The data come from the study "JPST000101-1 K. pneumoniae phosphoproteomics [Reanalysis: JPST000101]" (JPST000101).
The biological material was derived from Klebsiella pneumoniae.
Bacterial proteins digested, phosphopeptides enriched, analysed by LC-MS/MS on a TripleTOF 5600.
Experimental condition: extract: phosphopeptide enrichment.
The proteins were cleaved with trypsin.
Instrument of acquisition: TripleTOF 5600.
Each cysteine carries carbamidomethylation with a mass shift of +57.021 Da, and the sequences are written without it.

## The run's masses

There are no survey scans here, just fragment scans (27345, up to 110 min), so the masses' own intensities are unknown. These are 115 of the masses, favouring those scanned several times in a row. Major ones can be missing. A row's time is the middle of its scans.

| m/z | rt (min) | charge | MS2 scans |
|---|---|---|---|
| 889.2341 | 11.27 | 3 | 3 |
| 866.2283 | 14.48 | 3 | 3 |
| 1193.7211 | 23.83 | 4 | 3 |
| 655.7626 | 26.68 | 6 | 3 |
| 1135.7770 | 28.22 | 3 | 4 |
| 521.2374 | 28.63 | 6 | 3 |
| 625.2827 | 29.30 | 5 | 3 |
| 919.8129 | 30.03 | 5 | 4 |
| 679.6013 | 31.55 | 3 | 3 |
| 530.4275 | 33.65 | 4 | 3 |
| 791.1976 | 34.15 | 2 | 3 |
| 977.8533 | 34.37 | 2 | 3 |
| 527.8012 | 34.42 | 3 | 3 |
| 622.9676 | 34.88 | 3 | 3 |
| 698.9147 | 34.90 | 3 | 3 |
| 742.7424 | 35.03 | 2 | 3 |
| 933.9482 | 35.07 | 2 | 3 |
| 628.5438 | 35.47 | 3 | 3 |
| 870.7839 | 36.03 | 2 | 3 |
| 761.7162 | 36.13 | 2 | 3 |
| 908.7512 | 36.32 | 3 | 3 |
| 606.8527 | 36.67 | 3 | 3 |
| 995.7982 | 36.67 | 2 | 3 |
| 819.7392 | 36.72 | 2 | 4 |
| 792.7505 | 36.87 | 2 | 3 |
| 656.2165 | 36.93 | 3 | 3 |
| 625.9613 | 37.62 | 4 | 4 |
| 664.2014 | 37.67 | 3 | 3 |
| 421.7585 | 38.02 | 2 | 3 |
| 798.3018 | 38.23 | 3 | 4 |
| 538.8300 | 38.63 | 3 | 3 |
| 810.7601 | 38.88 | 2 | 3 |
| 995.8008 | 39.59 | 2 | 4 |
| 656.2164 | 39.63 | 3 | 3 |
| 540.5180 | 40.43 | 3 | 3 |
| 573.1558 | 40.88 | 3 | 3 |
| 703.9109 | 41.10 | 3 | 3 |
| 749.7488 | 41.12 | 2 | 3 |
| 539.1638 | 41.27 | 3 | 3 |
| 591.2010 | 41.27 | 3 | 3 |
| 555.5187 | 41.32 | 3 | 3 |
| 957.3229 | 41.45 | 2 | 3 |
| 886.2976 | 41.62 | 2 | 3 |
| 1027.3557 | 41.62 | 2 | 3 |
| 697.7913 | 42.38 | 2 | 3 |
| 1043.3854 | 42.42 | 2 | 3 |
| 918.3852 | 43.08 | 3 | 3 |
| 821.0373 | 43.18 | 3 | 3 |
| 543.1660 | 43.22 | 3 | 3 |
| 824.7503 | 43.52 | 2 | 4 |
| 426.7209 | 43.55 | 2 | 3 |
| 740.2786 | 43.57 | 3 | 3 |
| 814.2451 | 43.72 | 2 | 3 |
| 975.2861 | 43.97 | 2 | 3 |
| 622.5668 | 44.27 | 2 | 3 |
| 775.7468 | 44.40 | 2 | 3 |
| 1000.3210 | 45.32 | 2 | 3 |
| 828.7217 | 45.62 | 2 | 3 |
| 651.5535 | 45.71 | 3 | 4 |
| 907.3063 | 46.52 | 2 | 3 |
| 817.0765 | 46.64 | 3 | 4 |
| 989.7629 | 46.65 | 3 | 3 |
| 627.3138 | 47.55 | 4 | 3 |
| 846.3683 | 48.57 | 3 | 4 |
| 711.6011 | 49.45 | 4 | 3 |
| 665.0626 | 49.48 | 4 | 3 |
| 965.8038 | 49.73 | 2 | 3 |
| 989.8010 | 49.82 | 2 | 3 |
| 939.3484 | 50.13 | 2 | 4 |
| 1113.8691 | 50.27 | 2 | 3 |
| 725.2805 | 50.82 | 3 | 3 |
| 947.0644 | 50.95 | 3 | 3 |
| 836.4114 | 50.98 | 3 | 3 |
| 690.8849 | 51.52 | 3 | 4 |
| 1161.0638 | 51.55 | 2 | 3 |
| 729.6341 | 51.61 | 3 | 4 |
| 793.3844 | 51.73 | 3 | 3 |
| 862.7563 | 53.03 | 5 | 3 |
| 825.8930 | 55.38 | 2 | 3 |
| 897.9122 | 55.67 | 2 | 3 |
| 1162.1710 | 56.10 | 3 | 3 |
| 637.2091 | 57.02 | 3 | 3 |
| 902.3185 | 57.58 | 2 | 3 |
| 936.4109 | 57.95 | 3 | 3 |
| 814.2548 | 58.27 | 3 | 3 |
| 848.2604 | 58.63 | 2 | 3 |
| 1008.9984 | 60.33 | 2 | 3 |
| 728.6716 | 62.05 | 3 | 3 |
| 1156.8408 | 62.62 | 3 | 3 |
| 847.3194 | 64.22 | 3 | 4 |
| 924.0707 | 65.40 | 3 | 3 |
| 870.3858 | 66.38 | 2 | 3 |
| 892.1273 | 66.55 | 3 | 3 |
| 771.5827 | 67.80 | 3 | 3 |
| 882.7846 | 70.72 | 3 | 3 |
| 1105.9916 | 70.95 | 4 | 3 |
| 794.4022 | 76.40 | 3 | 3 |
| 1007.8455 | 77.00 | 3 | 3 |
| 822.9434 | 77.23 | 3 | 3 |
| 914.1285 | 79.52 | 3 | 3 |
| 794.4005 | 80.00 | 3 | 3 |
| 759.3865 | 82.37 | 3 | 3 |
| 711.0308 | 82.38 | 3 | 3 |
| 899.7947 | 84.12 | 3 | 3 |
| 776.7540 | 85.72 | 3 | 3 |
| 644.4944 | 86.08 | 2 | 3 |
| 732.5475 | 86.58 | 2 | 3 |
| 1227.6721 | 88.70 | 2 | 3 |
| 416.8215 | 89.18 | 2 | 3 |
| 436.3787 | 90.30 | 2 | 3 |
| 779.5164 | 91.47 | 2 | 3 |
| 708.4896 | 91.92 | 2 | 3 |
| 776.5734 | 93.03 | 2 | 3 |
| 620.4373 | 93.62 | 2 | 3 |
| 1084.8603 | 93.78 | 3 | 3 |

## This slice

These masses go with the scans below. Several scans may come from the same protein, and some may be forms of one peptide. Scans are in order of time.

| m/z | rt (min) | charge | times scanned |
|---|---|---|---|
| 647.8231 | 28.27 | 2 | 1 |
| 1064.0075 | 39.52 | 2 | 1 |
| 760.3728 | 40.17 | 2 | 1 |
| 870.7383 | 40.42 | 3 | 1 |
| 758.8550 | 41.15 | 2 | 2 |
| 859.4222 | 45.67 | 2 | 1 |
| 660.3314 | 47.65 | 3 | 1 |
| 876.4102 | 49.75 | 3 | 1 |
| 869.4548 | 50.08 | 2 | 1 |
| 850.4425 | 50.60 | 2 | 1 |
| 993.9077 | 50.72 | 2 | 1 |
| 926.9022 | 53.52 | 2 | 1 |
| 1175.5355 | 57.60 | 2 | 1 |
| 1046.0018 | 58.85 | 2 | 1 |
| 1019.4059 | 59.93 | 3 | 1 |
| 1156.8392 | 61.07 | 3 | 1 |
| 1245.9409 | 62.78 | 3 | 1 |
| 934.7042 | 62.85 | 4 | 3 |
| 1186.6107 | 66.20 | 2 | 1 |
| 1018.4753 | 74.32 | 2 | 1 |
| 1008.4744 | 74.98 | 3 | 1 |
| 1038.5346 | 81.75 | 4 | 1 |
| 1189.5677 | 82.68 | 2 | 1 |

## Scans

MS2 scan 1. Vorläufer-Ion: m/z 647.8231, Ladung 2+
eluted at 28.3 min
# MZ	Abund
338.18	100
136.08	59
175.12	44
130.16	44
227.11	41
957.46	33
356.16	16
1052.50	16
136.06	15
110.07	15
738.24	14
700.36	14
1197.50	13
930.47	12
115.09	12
Putative IDs:
- SREVVEQEYR (confidence 85%)
Fragment ions:
ion	m/z
y1	175.12
y2	338.18
b6	700.36
b8	957.46
b2-17	227.11
b3-17	356.16
Imm-Y	136.08

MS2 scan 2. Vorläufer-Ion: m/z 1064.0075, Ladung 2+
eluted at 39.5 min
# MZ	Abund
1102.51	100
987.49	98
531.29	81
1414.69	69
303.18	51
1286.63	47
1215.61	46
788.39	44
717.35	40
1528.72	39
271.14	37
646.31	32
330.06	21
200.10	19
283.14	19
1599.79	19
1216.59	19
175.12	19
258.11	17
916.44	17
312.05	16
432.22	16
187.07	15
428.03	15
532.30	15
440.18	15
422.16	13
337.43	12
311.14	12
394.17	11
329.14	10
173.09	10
Putative IDs:
- AAQAGEANGAALDAQAADVEQR (confidence 99%)
Fragment ions:
ion	m/z
y1	175.12
y2	303.18
y3	432.22
y4	531.29
y5	646.31
y6	717.35
y7	788.39
y8	916.44
y9	987.49
y10	1102.51
y12	1286.63
y14	1414.69
y15	1528.72
b3	271.14
int GE	187.07
int AQ	200.10
int EQ	258.11
int AGEA	329.14

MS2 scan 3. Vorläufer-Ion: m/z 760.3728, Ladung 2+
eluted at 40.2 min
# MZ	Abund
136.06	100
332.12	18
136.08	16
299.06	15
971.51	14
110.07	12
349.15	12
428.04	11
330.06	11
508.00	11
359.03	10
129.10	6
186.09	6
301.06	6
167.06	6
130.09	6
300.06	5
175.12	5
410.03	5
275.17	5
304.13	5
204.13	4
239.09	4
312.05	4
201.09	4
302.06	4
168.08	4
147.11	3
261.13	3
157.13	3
Putative IDs:
- QGYAEPSLAQAEAGK (confidence 90%)
Fragment ions:
ion	m/z
y1	147.11
y2	204.13
y3	275.17
y10	971.51
b2	186.09
b3	349.15
y1-18	129.10
y1-17	130.09
b2-18	168.08
b3-17	332.12
Imm-Y	136.08

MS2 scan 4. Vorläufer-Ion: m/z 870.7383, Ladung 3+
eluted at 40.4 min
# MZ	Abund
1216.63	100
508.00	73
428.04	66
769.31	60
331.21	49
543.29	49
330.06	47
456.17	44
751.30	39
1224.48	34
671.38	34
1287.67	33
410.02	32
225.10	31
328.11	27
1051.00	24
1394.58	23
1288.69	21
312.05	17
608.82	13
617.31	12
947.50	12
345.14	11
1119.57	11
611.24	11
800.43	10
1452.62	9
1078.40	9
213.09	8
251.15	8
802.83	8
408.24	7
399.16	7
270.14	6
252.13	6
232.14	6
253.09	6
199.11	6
Putative IDs:
- HSSSPDGTPDDQVAPTAFEKPDVGR (confidence 99%)
Fragment ions:
ion	m/z
y2	232.14
y3	331.21
y5	543.29
y6	671.38
y7	800.43
y8	947.50
y10	1119.57
y11	1216.63
y11^2	608.82
y12	1287.67
b2	225.10
b4	399.16
b6	611.24
b8	769.31
b12	1224.48
b14	1394.58
b8-18	751.30
b11-18	1078.40
int TP	199.11
int PD	213.09
int APT-18	252.13
int APT	270.14
int PDD	328.11
int PDDQ	456.17

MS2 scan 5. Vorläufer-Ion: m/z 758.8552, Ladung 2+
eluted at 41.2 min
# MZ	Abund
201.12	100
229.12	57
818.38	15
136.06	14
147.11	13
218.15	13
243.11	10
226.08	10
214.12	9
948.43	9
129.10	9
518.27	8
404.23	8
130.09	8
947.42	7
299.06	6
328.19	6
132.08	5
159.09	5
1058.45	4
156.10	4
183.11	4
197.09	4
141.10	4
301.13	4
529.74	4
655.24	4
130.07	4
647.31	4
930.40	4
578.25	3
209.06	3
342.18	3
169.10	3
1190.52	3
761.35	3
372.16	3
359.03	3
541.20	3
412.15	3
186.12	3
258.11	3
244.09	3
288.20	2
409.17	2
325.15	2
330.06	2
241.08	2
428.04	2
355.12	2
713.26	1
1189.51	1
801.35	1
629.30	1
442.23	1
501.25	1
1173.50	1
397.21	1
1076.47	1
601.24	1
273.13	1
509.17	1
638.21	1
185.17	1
Putative IDs:
- DLVNQEGNENWAK (confidence 99%)
Fragment ions:
ion	m/z
y1	147.11
y2	218.15
y3	404.23
y4	518.27
y5	647.31
y6	761.35
y7	818.38
y8	947.42
y10	1189.51
b2	229.12
b3	328.19
b4	442.23
y1-18	129.10
y1-17	130.09
y4-17	501.25
y5-18	629.30
y7-17	801.35
y8-17	930.40
y9-17	1058.45
a2	201.12
int VN-28	186.12
int VN	214.12
int NE-18	226.08
int NQ	243.11
int NE	244.09
int QE	258.11
int NW-28	273.13
int NW	301.13
int VNQ	342.18
Imm-W	159.09

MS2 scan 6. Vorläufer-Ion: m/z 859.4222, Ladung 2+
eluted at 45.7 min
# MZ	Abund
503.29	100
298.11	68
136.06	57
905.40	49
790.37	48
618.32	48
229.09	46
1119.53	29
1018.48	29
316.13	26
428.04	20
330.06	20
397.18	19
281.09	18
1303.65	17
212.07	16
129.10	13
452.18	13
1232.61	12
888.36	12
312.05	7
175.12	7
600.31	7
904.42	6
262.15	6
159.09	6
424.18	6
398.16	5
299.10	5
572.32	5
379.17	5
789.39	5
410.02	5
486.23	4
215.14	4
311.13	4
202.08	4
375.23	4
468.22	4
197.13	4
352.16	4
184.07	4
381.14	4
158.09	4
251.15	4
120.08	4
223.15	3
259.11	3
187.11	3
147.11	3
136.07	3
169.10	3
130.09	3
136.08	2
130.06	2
Putative IDs:
- DNSVALTINGDN[Deamidated]GAISR (confidence 99%)
Fragment ions:
ion	m/z
y1	175.12
y2	262.15
y3	375.23
y5	503.29
y6	618.32
y8	790.37
y9	904.42
b6	600.31
y1-17	158.09
b2-18	212.07
b3-18	299.10
b4-18	398.16
a2	202.08

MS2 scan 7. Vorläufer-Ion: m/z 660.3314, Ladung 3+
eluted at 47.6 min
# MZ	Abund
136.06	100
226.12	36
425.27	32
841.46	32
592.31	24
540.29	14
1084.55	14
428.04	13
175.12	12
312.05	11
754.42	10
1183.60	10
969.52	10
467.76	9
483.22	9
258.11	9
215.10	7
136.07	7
Putative IDs:
- VDPQAGEVVDQSTLDHLR (confidence 99%)
Fragment ions:
ion	m/z
y1	175.12
y3	425.27
y4	540.29
y6	754.42
y7	841.46
y8	969.52
y9	1084.55
y10	1183.60
y10^2	592.31
b2	215.10
int PQ	226.12
int AGE	258.11
int PQAGE	483.22

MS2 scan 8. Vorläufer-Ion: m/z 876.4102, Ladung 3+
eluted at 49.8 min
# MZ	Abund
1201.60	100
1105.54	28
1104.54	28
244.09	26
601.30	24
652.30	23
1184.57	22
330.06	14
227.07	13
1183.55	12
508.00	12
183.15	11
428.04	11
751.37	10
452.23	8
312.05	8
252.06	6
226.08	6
Putative IDs:
- DQPIFDYHCHLPPQQVAENYR (confidence 90%)
Fragment ions:
ion	m/z
y3	452.23
y5	652.30
y6	751.37
y9	1104.54
y10	1201.60
b2	244.09
b5	601.30
y10-17	1184.57
b2-18	226.08
b2-17	227.07
y9 isotope	1105.54

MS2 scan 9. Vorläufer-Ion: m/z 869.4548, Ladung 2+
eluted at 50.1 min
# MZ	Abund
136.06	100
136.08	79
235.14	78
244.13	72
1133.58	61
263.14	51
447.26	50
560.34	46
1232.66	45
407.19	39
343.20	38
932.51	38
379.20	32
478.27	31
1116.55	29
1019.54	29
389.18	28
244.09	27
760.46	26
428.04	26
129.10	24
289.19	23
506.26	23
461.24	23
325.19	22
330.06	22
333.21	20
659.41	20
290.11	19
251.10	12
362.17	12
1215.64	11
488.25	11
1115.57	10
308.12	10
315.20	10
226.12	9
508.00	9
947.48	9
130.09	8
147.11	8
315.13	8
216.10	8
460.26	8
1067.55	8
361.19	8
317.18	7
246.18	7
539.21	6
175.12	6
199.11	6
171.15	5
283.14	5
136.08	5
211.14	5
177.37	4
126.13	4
Putative IDs:
- VYSGVVNSGDTVLNSVK (confidence 99%)
Fragment ions:
ion	m/z
y1	147.11
y2	246.18
y3	333.21
y4	447.26
y5	560.34
y6	659.41
y7	760.46
y9	932.51
y10	1019.54
y11	1133.58
y12	1232.66
b2	263.14
b4	407.19
b5	506.26
y1-18	129.10
y1-17	130.09
y3-18	315.20
y11-18	1115.57
y11-17	1116.55
b4-18	389.18
b5-18	488.25
a2	235.14
a4	379.20
a5	478.27
int SGV-18	226.12
int SGV	244.13
int YS	251.10
int YSG-18	290.11
int YSG	308.12
int SGVV	343.20
Imm-Y	136.08

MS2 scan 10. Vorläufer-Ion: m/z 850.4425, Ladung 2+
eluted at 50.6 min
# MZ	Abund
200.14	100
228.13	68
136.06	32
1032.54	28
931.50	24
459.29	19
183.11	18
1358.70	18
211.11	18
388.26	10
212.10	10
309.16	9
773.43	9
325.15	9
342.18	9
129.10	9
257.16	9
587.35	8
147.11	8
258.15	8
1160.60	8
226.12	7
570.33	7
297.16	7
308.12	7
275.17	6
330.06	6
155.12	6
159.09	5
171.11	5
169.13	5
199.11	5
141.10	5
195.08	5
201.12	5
Putative IDs:
- NINPTQTSAWQALQK (confidence 99%)
Fragment ions:
ion	m/z
y1	147.11
y2	275.17
y3	388.26
y4	459.29
y5	587.35
y6	773.43
y8	931.50
y9	1032.54
y10	1160.60
y12	1358.70
b2	228.13
b3	342.18
y1-18	129.10
y2-18	257.16
y2-17	258.15
y5-17	570.33
b2-17	211.11
b3-17	325.15
a2	200.14
int PT-28	171.11
int PT	199.11
int NP	212.10
Imm-W	159.09

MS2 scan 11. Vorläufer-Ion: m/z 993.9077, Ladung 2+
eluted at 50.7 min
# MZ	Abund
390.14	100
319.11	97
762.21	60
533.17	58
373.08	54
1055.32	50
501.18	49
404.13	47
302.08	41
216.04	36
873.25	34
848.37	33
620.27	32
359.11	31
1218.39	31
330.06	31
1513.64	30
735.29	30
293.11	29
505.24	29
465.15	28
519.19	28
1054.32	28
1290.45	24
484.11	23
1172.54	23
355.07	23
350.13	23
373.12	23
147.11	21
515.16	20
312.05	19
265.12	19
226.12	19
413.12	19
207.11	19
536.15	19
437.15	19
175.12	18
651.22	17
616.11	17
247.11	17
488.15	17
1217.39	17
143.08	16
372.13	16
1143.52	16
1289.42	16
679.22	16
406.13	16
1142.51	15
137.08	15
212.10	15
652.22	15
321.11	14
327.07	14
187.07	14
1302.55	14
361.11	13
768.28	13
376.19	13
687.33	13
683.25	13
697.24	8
Putative IDs:
- AAESDPNCFFIDDENSR (confidence 90%)
Fragment ions:
ion	m/z
y1	175.12
y3	376.19
y4	505.24
y5	620.27
y6	735.29
y7	848.37
y9	1142.51
y10	1302.55
y12	1513.64
b2	143.08
y9 isotope	1143.52

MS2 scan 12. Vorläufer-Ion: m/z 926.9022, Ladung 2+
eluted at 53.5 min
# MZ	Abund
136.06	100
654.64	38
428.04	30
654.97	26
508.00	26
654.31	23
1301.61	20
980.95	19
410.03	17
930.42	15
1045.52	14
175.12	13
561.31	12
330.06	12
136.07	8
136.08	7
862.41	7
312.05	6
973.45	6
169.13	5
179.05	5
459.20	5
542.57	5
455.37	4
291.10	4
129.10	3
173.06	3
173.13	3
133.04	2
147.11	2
Putative IDs:
- DGESYPVQDDADWISR (confidence 90%)
Fragment ions:
ion	m/z
y1	175.12
y4	561.31
y7	862.41
y11	1301.61
b2	173.06
Imm-Y	136.08

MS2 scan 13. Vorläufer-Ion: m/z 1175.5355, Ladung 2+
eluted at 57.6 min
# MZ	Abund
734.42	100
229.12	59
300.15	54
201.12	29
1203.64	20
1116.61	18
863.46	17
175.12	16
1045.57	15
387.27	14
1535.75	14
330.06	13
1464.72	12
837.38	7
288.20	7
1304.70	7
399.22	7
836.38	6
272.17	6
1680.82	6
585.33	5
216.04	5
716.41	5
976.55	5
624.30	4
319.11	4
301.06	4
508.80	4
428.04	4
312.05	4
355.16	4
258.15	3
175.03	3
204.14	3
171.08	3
Putative IDs:
- DLAVSSGSACTSAS[Phospho]LEPSYVLR (confidence 98%)
Fragment ions:
ion	m/z
y1	175.12
y2	288.20
y3	387.27
y6	734.42
y7	863.46
y8	976.55
b2	229.12
b3	300.15
b4	399.22
y6-18	716.41
y9-98	1045.57
y10-98	1116.61
y11-98	1203.64
y12-98	1304.70
y13-98	1464.72
y14-98	1535.75
a2	201.12
int AVS	258.15

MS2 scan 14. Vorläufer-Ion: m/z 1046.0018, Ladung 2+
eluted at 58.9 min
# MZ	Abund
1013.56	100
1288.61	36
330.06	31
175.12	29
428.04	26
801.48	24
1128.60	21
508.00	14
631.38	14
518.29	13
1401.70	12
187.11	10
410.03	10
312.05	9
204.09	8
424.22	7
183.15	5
Putative IDs:
- DVTTGDTLCDPDAVITLER (confidence 90%)
Fragment ions:
ion	m/z
y1	175.12
y4	518.29
y5	631.38
y7	801.48
y9	1013.56
y10	1128.60
y11	1288.61
y12	1401.70
a2	187.11

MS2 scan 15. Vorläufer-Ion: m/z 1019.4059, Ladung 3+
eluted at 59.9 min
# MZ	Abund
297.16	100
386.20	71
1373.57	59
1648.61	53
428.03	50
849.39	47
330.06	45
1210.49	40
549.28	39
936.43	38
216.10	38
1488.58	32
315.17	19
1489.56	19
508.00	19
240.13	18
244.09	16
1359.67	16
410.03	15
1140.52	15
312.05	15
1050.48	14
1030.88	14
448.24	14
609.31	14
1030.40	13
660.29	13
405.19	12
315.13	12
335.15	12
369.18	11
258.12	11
Putative IDs: unassigned

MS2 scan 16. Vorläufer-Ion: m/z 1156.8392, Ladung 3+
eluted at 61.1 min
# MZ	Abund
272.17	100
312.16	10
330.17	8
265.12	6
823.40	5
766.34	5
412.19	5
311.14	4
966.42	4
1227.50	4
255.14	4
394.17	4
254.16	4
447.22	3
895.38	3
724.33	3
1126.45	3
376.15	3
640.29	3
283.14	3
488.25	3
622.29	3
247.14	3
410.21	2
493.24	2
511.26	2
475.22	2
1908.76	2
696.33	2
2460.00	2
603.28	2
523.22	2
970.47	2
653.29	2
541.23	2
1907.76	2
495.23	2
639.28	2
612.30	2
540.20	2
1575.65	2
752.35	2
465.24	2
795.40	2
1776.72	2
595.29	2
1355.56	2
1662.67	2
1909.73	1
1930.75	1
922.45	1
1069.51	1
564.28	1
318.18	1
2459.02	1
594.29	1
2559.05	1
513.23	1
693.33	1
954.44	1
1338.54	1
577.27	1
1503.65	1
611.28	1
Putative IDs:
- VETYFVALDETGHVMNSGYQTCAEYDTDPR (confidence 99%)
Fragment ions:
ion	m/z
y2	272.17
y4	488.25
y5	603.28
y6	766.34
y7	895.38
y8	966.42
y9	1126.45
y10	1227.50
y11	1355.56
y13	1575.65
y14	1662.67
y15	1776.72
y16	1907.76
b3	330.17
b4	493.24
b5	640.29
y2-18	254.16
y2-17	255.14
y11-17	1338.54
b3-18	312.16
b4-18	475.22
b5-18	622.29
a4	465.24
int FV	247.14
int TY	265.12
int YF-28	283.14
int YF	311.14
int FVA	318.18
int TYF-18	394.17
int YFV	410.21
int TYF	412.19
int TYFV	511.26
int ETYF	541.23
y16 isotope	1908.76

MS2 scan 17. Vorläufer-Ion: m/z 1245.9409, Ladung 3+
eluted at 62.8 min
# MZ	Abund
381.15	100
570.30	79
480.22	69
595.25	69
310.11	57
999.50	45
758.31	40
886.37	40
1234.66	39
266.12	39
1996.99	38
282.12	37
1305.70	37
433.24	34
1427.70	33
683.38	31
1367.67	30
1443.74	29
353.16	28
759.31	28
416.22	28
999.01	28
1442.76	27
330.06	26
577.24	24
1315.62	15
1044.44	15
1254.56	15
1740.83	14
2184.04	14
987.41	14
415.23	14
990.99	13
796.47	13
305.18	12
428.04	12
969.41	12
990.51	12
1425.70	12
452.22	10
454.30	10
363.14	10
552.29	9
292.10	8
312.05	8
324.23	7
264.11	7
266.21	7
Putative IDs:
- N[Deamidated]GHAVDYQTGPIIWGEPGTNGQHAFYQLIHQGTK (confidence 95%)
Fragment ions:
ion	m/z
y3	305.18
y4	433.24
y5	570.30
y6	683.38
y7	796.47
y10	1234.66
y11	1305.70
y12	1442.76
y18	1996.99
y18^2	999.01
y26^2	1425.70
b3	310.11
b4	381.15
b5	480.22
b6	595.25
b7	758.31
b8	886.37
b9	987.41
b10	1044.44
b12	1254.56
b13	1367.67
y4-18	415.23
y4-17	416.22
y5-18	552.29
b3-18	292.10
b4-18	363.14
b6-18	577.24
b9-18	969.41
a3	282.12
a4	353.16
a5	452.22
int QH	266.12
int PII	324.23

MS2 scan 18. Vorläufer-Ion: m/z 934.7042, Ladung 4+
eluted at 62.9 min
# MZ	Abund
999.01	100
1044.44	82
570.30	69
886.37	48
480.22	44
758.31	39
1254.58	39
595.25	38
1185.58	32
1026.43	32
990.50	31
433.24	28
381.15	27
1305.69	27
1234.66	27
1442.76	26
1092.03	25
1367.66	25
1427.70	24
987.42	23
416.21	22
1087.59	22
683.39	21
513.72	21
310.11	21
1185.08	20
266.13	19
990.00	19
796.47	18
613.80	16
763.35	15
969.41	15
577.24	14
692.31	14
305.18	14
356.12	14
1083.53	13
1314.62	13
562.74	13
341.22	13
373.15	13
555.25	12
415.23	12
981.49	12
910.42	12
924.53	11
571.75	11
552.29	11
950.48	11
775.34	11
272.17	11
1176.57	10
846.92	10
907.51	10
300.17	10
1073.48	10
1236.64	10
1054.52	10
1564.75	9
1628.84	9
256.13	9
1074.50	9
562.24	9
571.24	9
The same neutral mass as scan 17, at another charge and at about the same time. Shared peaks include scan 17's y4, y5, y6, y7, y10, y11, y12 and y18^2.
Putative IDs:
- N[Deamidated]GHAVDYQTGPIIWGEPGTNGQHAFYQLIHQGTK (confidence 95%)
Fragment ions:
ion	m/z
y3	305.18
y4	433.24
y5	570.30
y6	683.39
y7	796.47
y8	924.53
y9	1087.59
y10	1234.66
y11	1305.69
y12	1442.76
y17^2	950.48
y18^2	999.01
y20^2	1092.03
y21^2	1185.08
b3	310.11
b4	381.15
b5	480.22
b6	595.25
b7	758.31
b8	886.37
b9	987.42
b10	1044.44
b12	1254.58
b13	1367.66
y4-18	415.23
y4-17	416.21
y5-18	552.29
y8-17	907.51
y18-18^2	990.00
y18-17^2	990.50
y19-18^2	1054.52
y20-17^2	1083.53
y21-17^2	1176.57
b6-18	577.24
b9-18	969.41
b10-18	1026.43
b10-18^2	513.72
b11-18^2	562.24
b11-17^2	562.74
b17-17^2	910.42
b21-18^2	1074.50
int TGP	256.13
int QH	266.13
int IW-28	272.17
int IW	300.17
int WGE	373.15
int PGTNGQ	555.25
y21^2 isotope	1185.58

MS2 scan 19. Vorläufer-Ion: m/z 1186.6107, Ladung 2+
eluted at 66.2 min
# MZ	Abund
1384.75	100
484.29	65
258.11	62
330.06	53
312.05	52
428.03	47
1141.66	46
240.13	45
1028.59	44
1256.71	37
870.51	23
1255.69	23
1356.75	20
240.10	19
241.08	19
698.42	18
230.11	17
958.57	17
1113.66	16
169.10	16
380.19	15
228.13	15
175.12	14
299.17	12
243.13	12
Putative IDs:
- RIVDTLTASALNEPAAMSAALEQ (confidence 90%)
Fragment ions:
ion	m/z
b4	484.29
b6	698.42
b8	870.51
b11	1141.66
b12	1255.69
b13	1384.75
y2-18	258.11
a11	1113.66
a13	1356.75
int PA	169.10
int LN	228.13
int ASA	230.11
int PAA	240.13
int LE	243.13

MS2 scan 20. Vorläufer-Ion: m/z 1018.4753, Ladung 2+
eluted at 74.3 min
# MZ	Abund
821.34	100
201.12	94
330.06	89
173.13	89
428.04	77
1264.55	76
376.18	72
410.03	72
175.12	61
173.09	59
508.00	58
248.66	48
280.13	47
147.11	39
Putative IDs:
- SLTTDDIEQVLDQAMNDK (confidence 60%)
Fragment ions:
ion	m/z
y1	147.11
y3	376.18
y7	821.34
b2	201.12
a2	173.13

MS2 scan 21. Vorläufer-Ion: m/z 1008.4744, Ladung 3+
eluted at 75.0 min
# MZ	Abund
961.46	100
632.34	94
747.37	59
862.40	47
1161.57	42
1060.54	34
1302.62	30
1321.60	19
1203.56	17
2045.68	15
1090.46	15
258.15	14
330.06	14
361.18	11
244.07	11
Putative IDs:
- GTSVFSGHMGELVASELCTVVDDGTIADR (confidence 90%)
Fragment ions:
ion	m/z
y3	361.18
y6	632.34
y7	747.37
y8	862.40
y9	961.46
y10	1060.54
y11	1161.57
y12	1321.60
b11	1090.46
b12	1203.56
b13	1302.62
int VAS	258.15

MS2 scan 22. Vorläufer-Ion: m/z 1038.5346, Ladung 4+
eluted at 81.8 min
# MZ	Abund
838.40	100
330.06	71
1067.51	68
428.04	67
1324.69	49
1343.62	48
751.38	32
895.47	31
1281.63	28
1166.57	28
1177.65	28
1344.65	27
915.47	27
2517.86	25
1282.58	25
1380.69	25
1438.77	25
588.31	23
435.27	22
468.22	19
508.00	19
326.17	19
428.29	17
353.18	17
Putative IDs:
- SAVTEGALVQNGQTTALATVQQLDPIYVDVTQSSNDFLR with an M+1 precursor (confidence 45%)
- SAVTEGALVQN[Deamidated]GQTTALATVQQLDPIYVDVTQSSNDFLR (confidence 15%)
Either deamidation, or the instrument picked a heavier isotope.
Fragment ions (best match):
ion	m/z
y3	435.27
y6	751.38
y7	838.40
y9	1067.51
y10	1166.57
y11	1281.63
y12	1380.69
int LDP	326.17
int PIYVD	588.31

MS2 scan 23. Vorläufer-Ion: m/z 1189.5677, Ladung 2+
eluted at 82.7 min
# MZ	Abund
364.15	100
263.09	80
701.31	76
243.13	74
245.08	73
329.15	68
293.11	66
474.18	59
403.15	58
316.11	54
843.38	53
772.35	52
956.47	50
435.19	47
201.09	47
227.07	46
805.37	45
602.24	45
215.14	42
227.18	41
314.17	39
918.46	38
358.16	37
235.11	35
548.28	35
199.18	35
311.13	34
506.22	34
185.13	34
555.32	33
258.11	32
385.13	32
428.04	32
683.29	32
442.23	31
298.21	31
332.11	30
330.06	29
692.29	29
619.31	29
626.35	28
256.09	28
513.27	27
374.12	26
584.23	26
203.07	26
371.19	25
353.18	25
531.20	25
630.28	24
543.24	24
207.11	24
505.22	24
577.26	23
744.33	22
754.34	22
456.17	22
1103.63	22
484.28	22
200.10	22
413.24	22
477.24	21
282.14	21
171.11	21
Putative IDs:
- ASDEAQVAALLDAAAYEALLEDE (confidence 90%)
Fragment ions:
ion	m/z
y2	263.09
y4	505.22
b4	403.15
b5	474.18
b6	602.24
b7	701.31
b8	772.35
b9	843.38
b10	956.47
y2-18	245.08
y3-18	374.12
b3-18	256.09
b4-18	385.13
b5-18	456.17
b6-18	584.23
b8-18	754.34
int DAA	258.11
int ALL	298.21
int EAQ-18	311.13
int EAL	314.17
int DEA	316.11
int EAQ	329.15
int SDE	332.11
int LED	358.16
int AYE	364.15
int LDAA	371.19
int ALLD	413.24
int AAYE	435.19
int YEAL	477.24

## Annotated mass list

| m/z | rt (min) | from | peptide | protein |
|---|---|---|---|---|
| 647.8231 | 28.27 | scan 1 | SREVVEQEYR | pgi |
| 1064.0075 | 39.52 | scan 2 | AAQAGEANGAALDAQAADVEQR | frdA |
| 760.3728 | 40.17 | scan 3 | QGYAEPSLAQAEAGK | glnS |
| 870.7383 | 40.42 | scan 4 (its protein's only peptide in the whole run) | HSSSPDGTPDDQVAPTAFEKPDVGR | Sodium/glutamate symporter (A0A9Q6EWU8) (rests on one peptide) |
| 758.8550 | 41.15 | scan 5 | DLVNQEGNENWAK | frdA |
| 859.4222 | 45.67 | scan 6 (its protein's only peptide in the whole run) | DNSVALTINGDN[Deamidated]GAISR | yfeY (rests on one peptide) |
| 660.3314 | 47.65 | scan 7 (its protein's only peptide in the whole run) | VDPQAGEVVDQSTLDHLR | azr (rests on one peptide) |
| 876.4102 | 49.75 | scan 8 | DQPIFDYHCHLPPQQVAENYR | uxaC |
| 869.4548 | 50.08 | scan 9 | VYSGVVNSGDTVLNSVK | Elongation factor G (A0A2X3DBK0) |
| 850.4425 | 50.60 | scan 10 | NINPTQTSAWQALQK | pgi |
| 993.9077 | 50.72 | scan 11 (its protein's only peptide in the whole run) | AAESDPNCFFIDDENSR | dsdA (rests on one peptide) |
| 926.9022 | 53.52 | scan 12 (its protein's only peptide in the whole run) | DGESYPVQDDADWISR | uxaB (rests on one peptide) |
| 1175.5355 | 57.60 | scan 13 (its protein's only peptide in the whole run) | DLAVSSGSACTSAS[Phospho]LEPSYVLR | iscS (rests on one peptide) |
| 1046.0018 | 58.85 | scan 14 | DVTTGDTLCDPDAVITLER | a variant or close relative of Elongation factor G (A0A2X3DBK0) |
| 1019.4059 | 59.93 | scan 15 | unlabelled | - |
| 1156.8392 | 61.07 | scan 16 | VETYFVALDETGHVMNSGYQTCAEYDTDPR | osmE |
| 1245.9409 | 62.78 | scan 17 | N[Deamidated]GHAVDYQTGPIIWGEPGTNGQHAFYQLIHQGTK | pgi |
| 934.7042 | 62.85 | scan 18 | N[Deamidated]GHAVDYQTGPIIWGEPGTNGQHAFYQLIHQGTK | pgi |
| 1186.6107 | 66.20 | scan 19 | RIVDTLTASALNEPAAMSAALEQ | Malonyl CoA-acyl carrier protein transacylase (A0A0C7KGN8) |
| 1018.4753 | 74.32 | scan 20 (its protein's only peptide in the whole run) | SLTTDDIEQVLDQAMNDK (uncertain) | Replication-associated recombination protein A (A0A378AG39), if the peptide is right (rests on one peptide) |
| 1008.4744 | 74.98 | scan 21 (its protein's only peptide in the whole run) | GTSVFSGHMGELVASELCTVVDDGTIADR | tldD (rests on one peptide) |
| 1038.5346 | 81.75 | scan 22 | SAVTEGALVQNGQTTALATVQQLDPIYVDVTQSSNDFLR with an M+1 precursor (only a guess) | RND family efflux transporter MFP subunit (A0A377ZDH3), if the peptide is right |
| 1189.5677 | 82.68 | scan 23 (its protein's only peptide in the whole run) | ASDEAQVAALLDAAAYEALLEDE | gcvH (rests on one peptide) |

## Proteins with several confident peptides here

- Scans 1, 10, 17 and 18: 3 peptides of Glucose-6-phosphate isomerase (pgi, A6TGT4). These scans cover residues 3-17, 364-397 and 436-445 of its 549 residues.
- Scans 2 and 5: 2 peptides of Fumarate reductase flavoprotein subunit (frdA, A0A9Q9QLH4). These scans cover residues 415-436 and 439-451 of its 596 residues.
- Scans 9 and 14: 2 peptides of Elongation factor G (fusA_2, A0A2X3DBK0) or of its close relatives.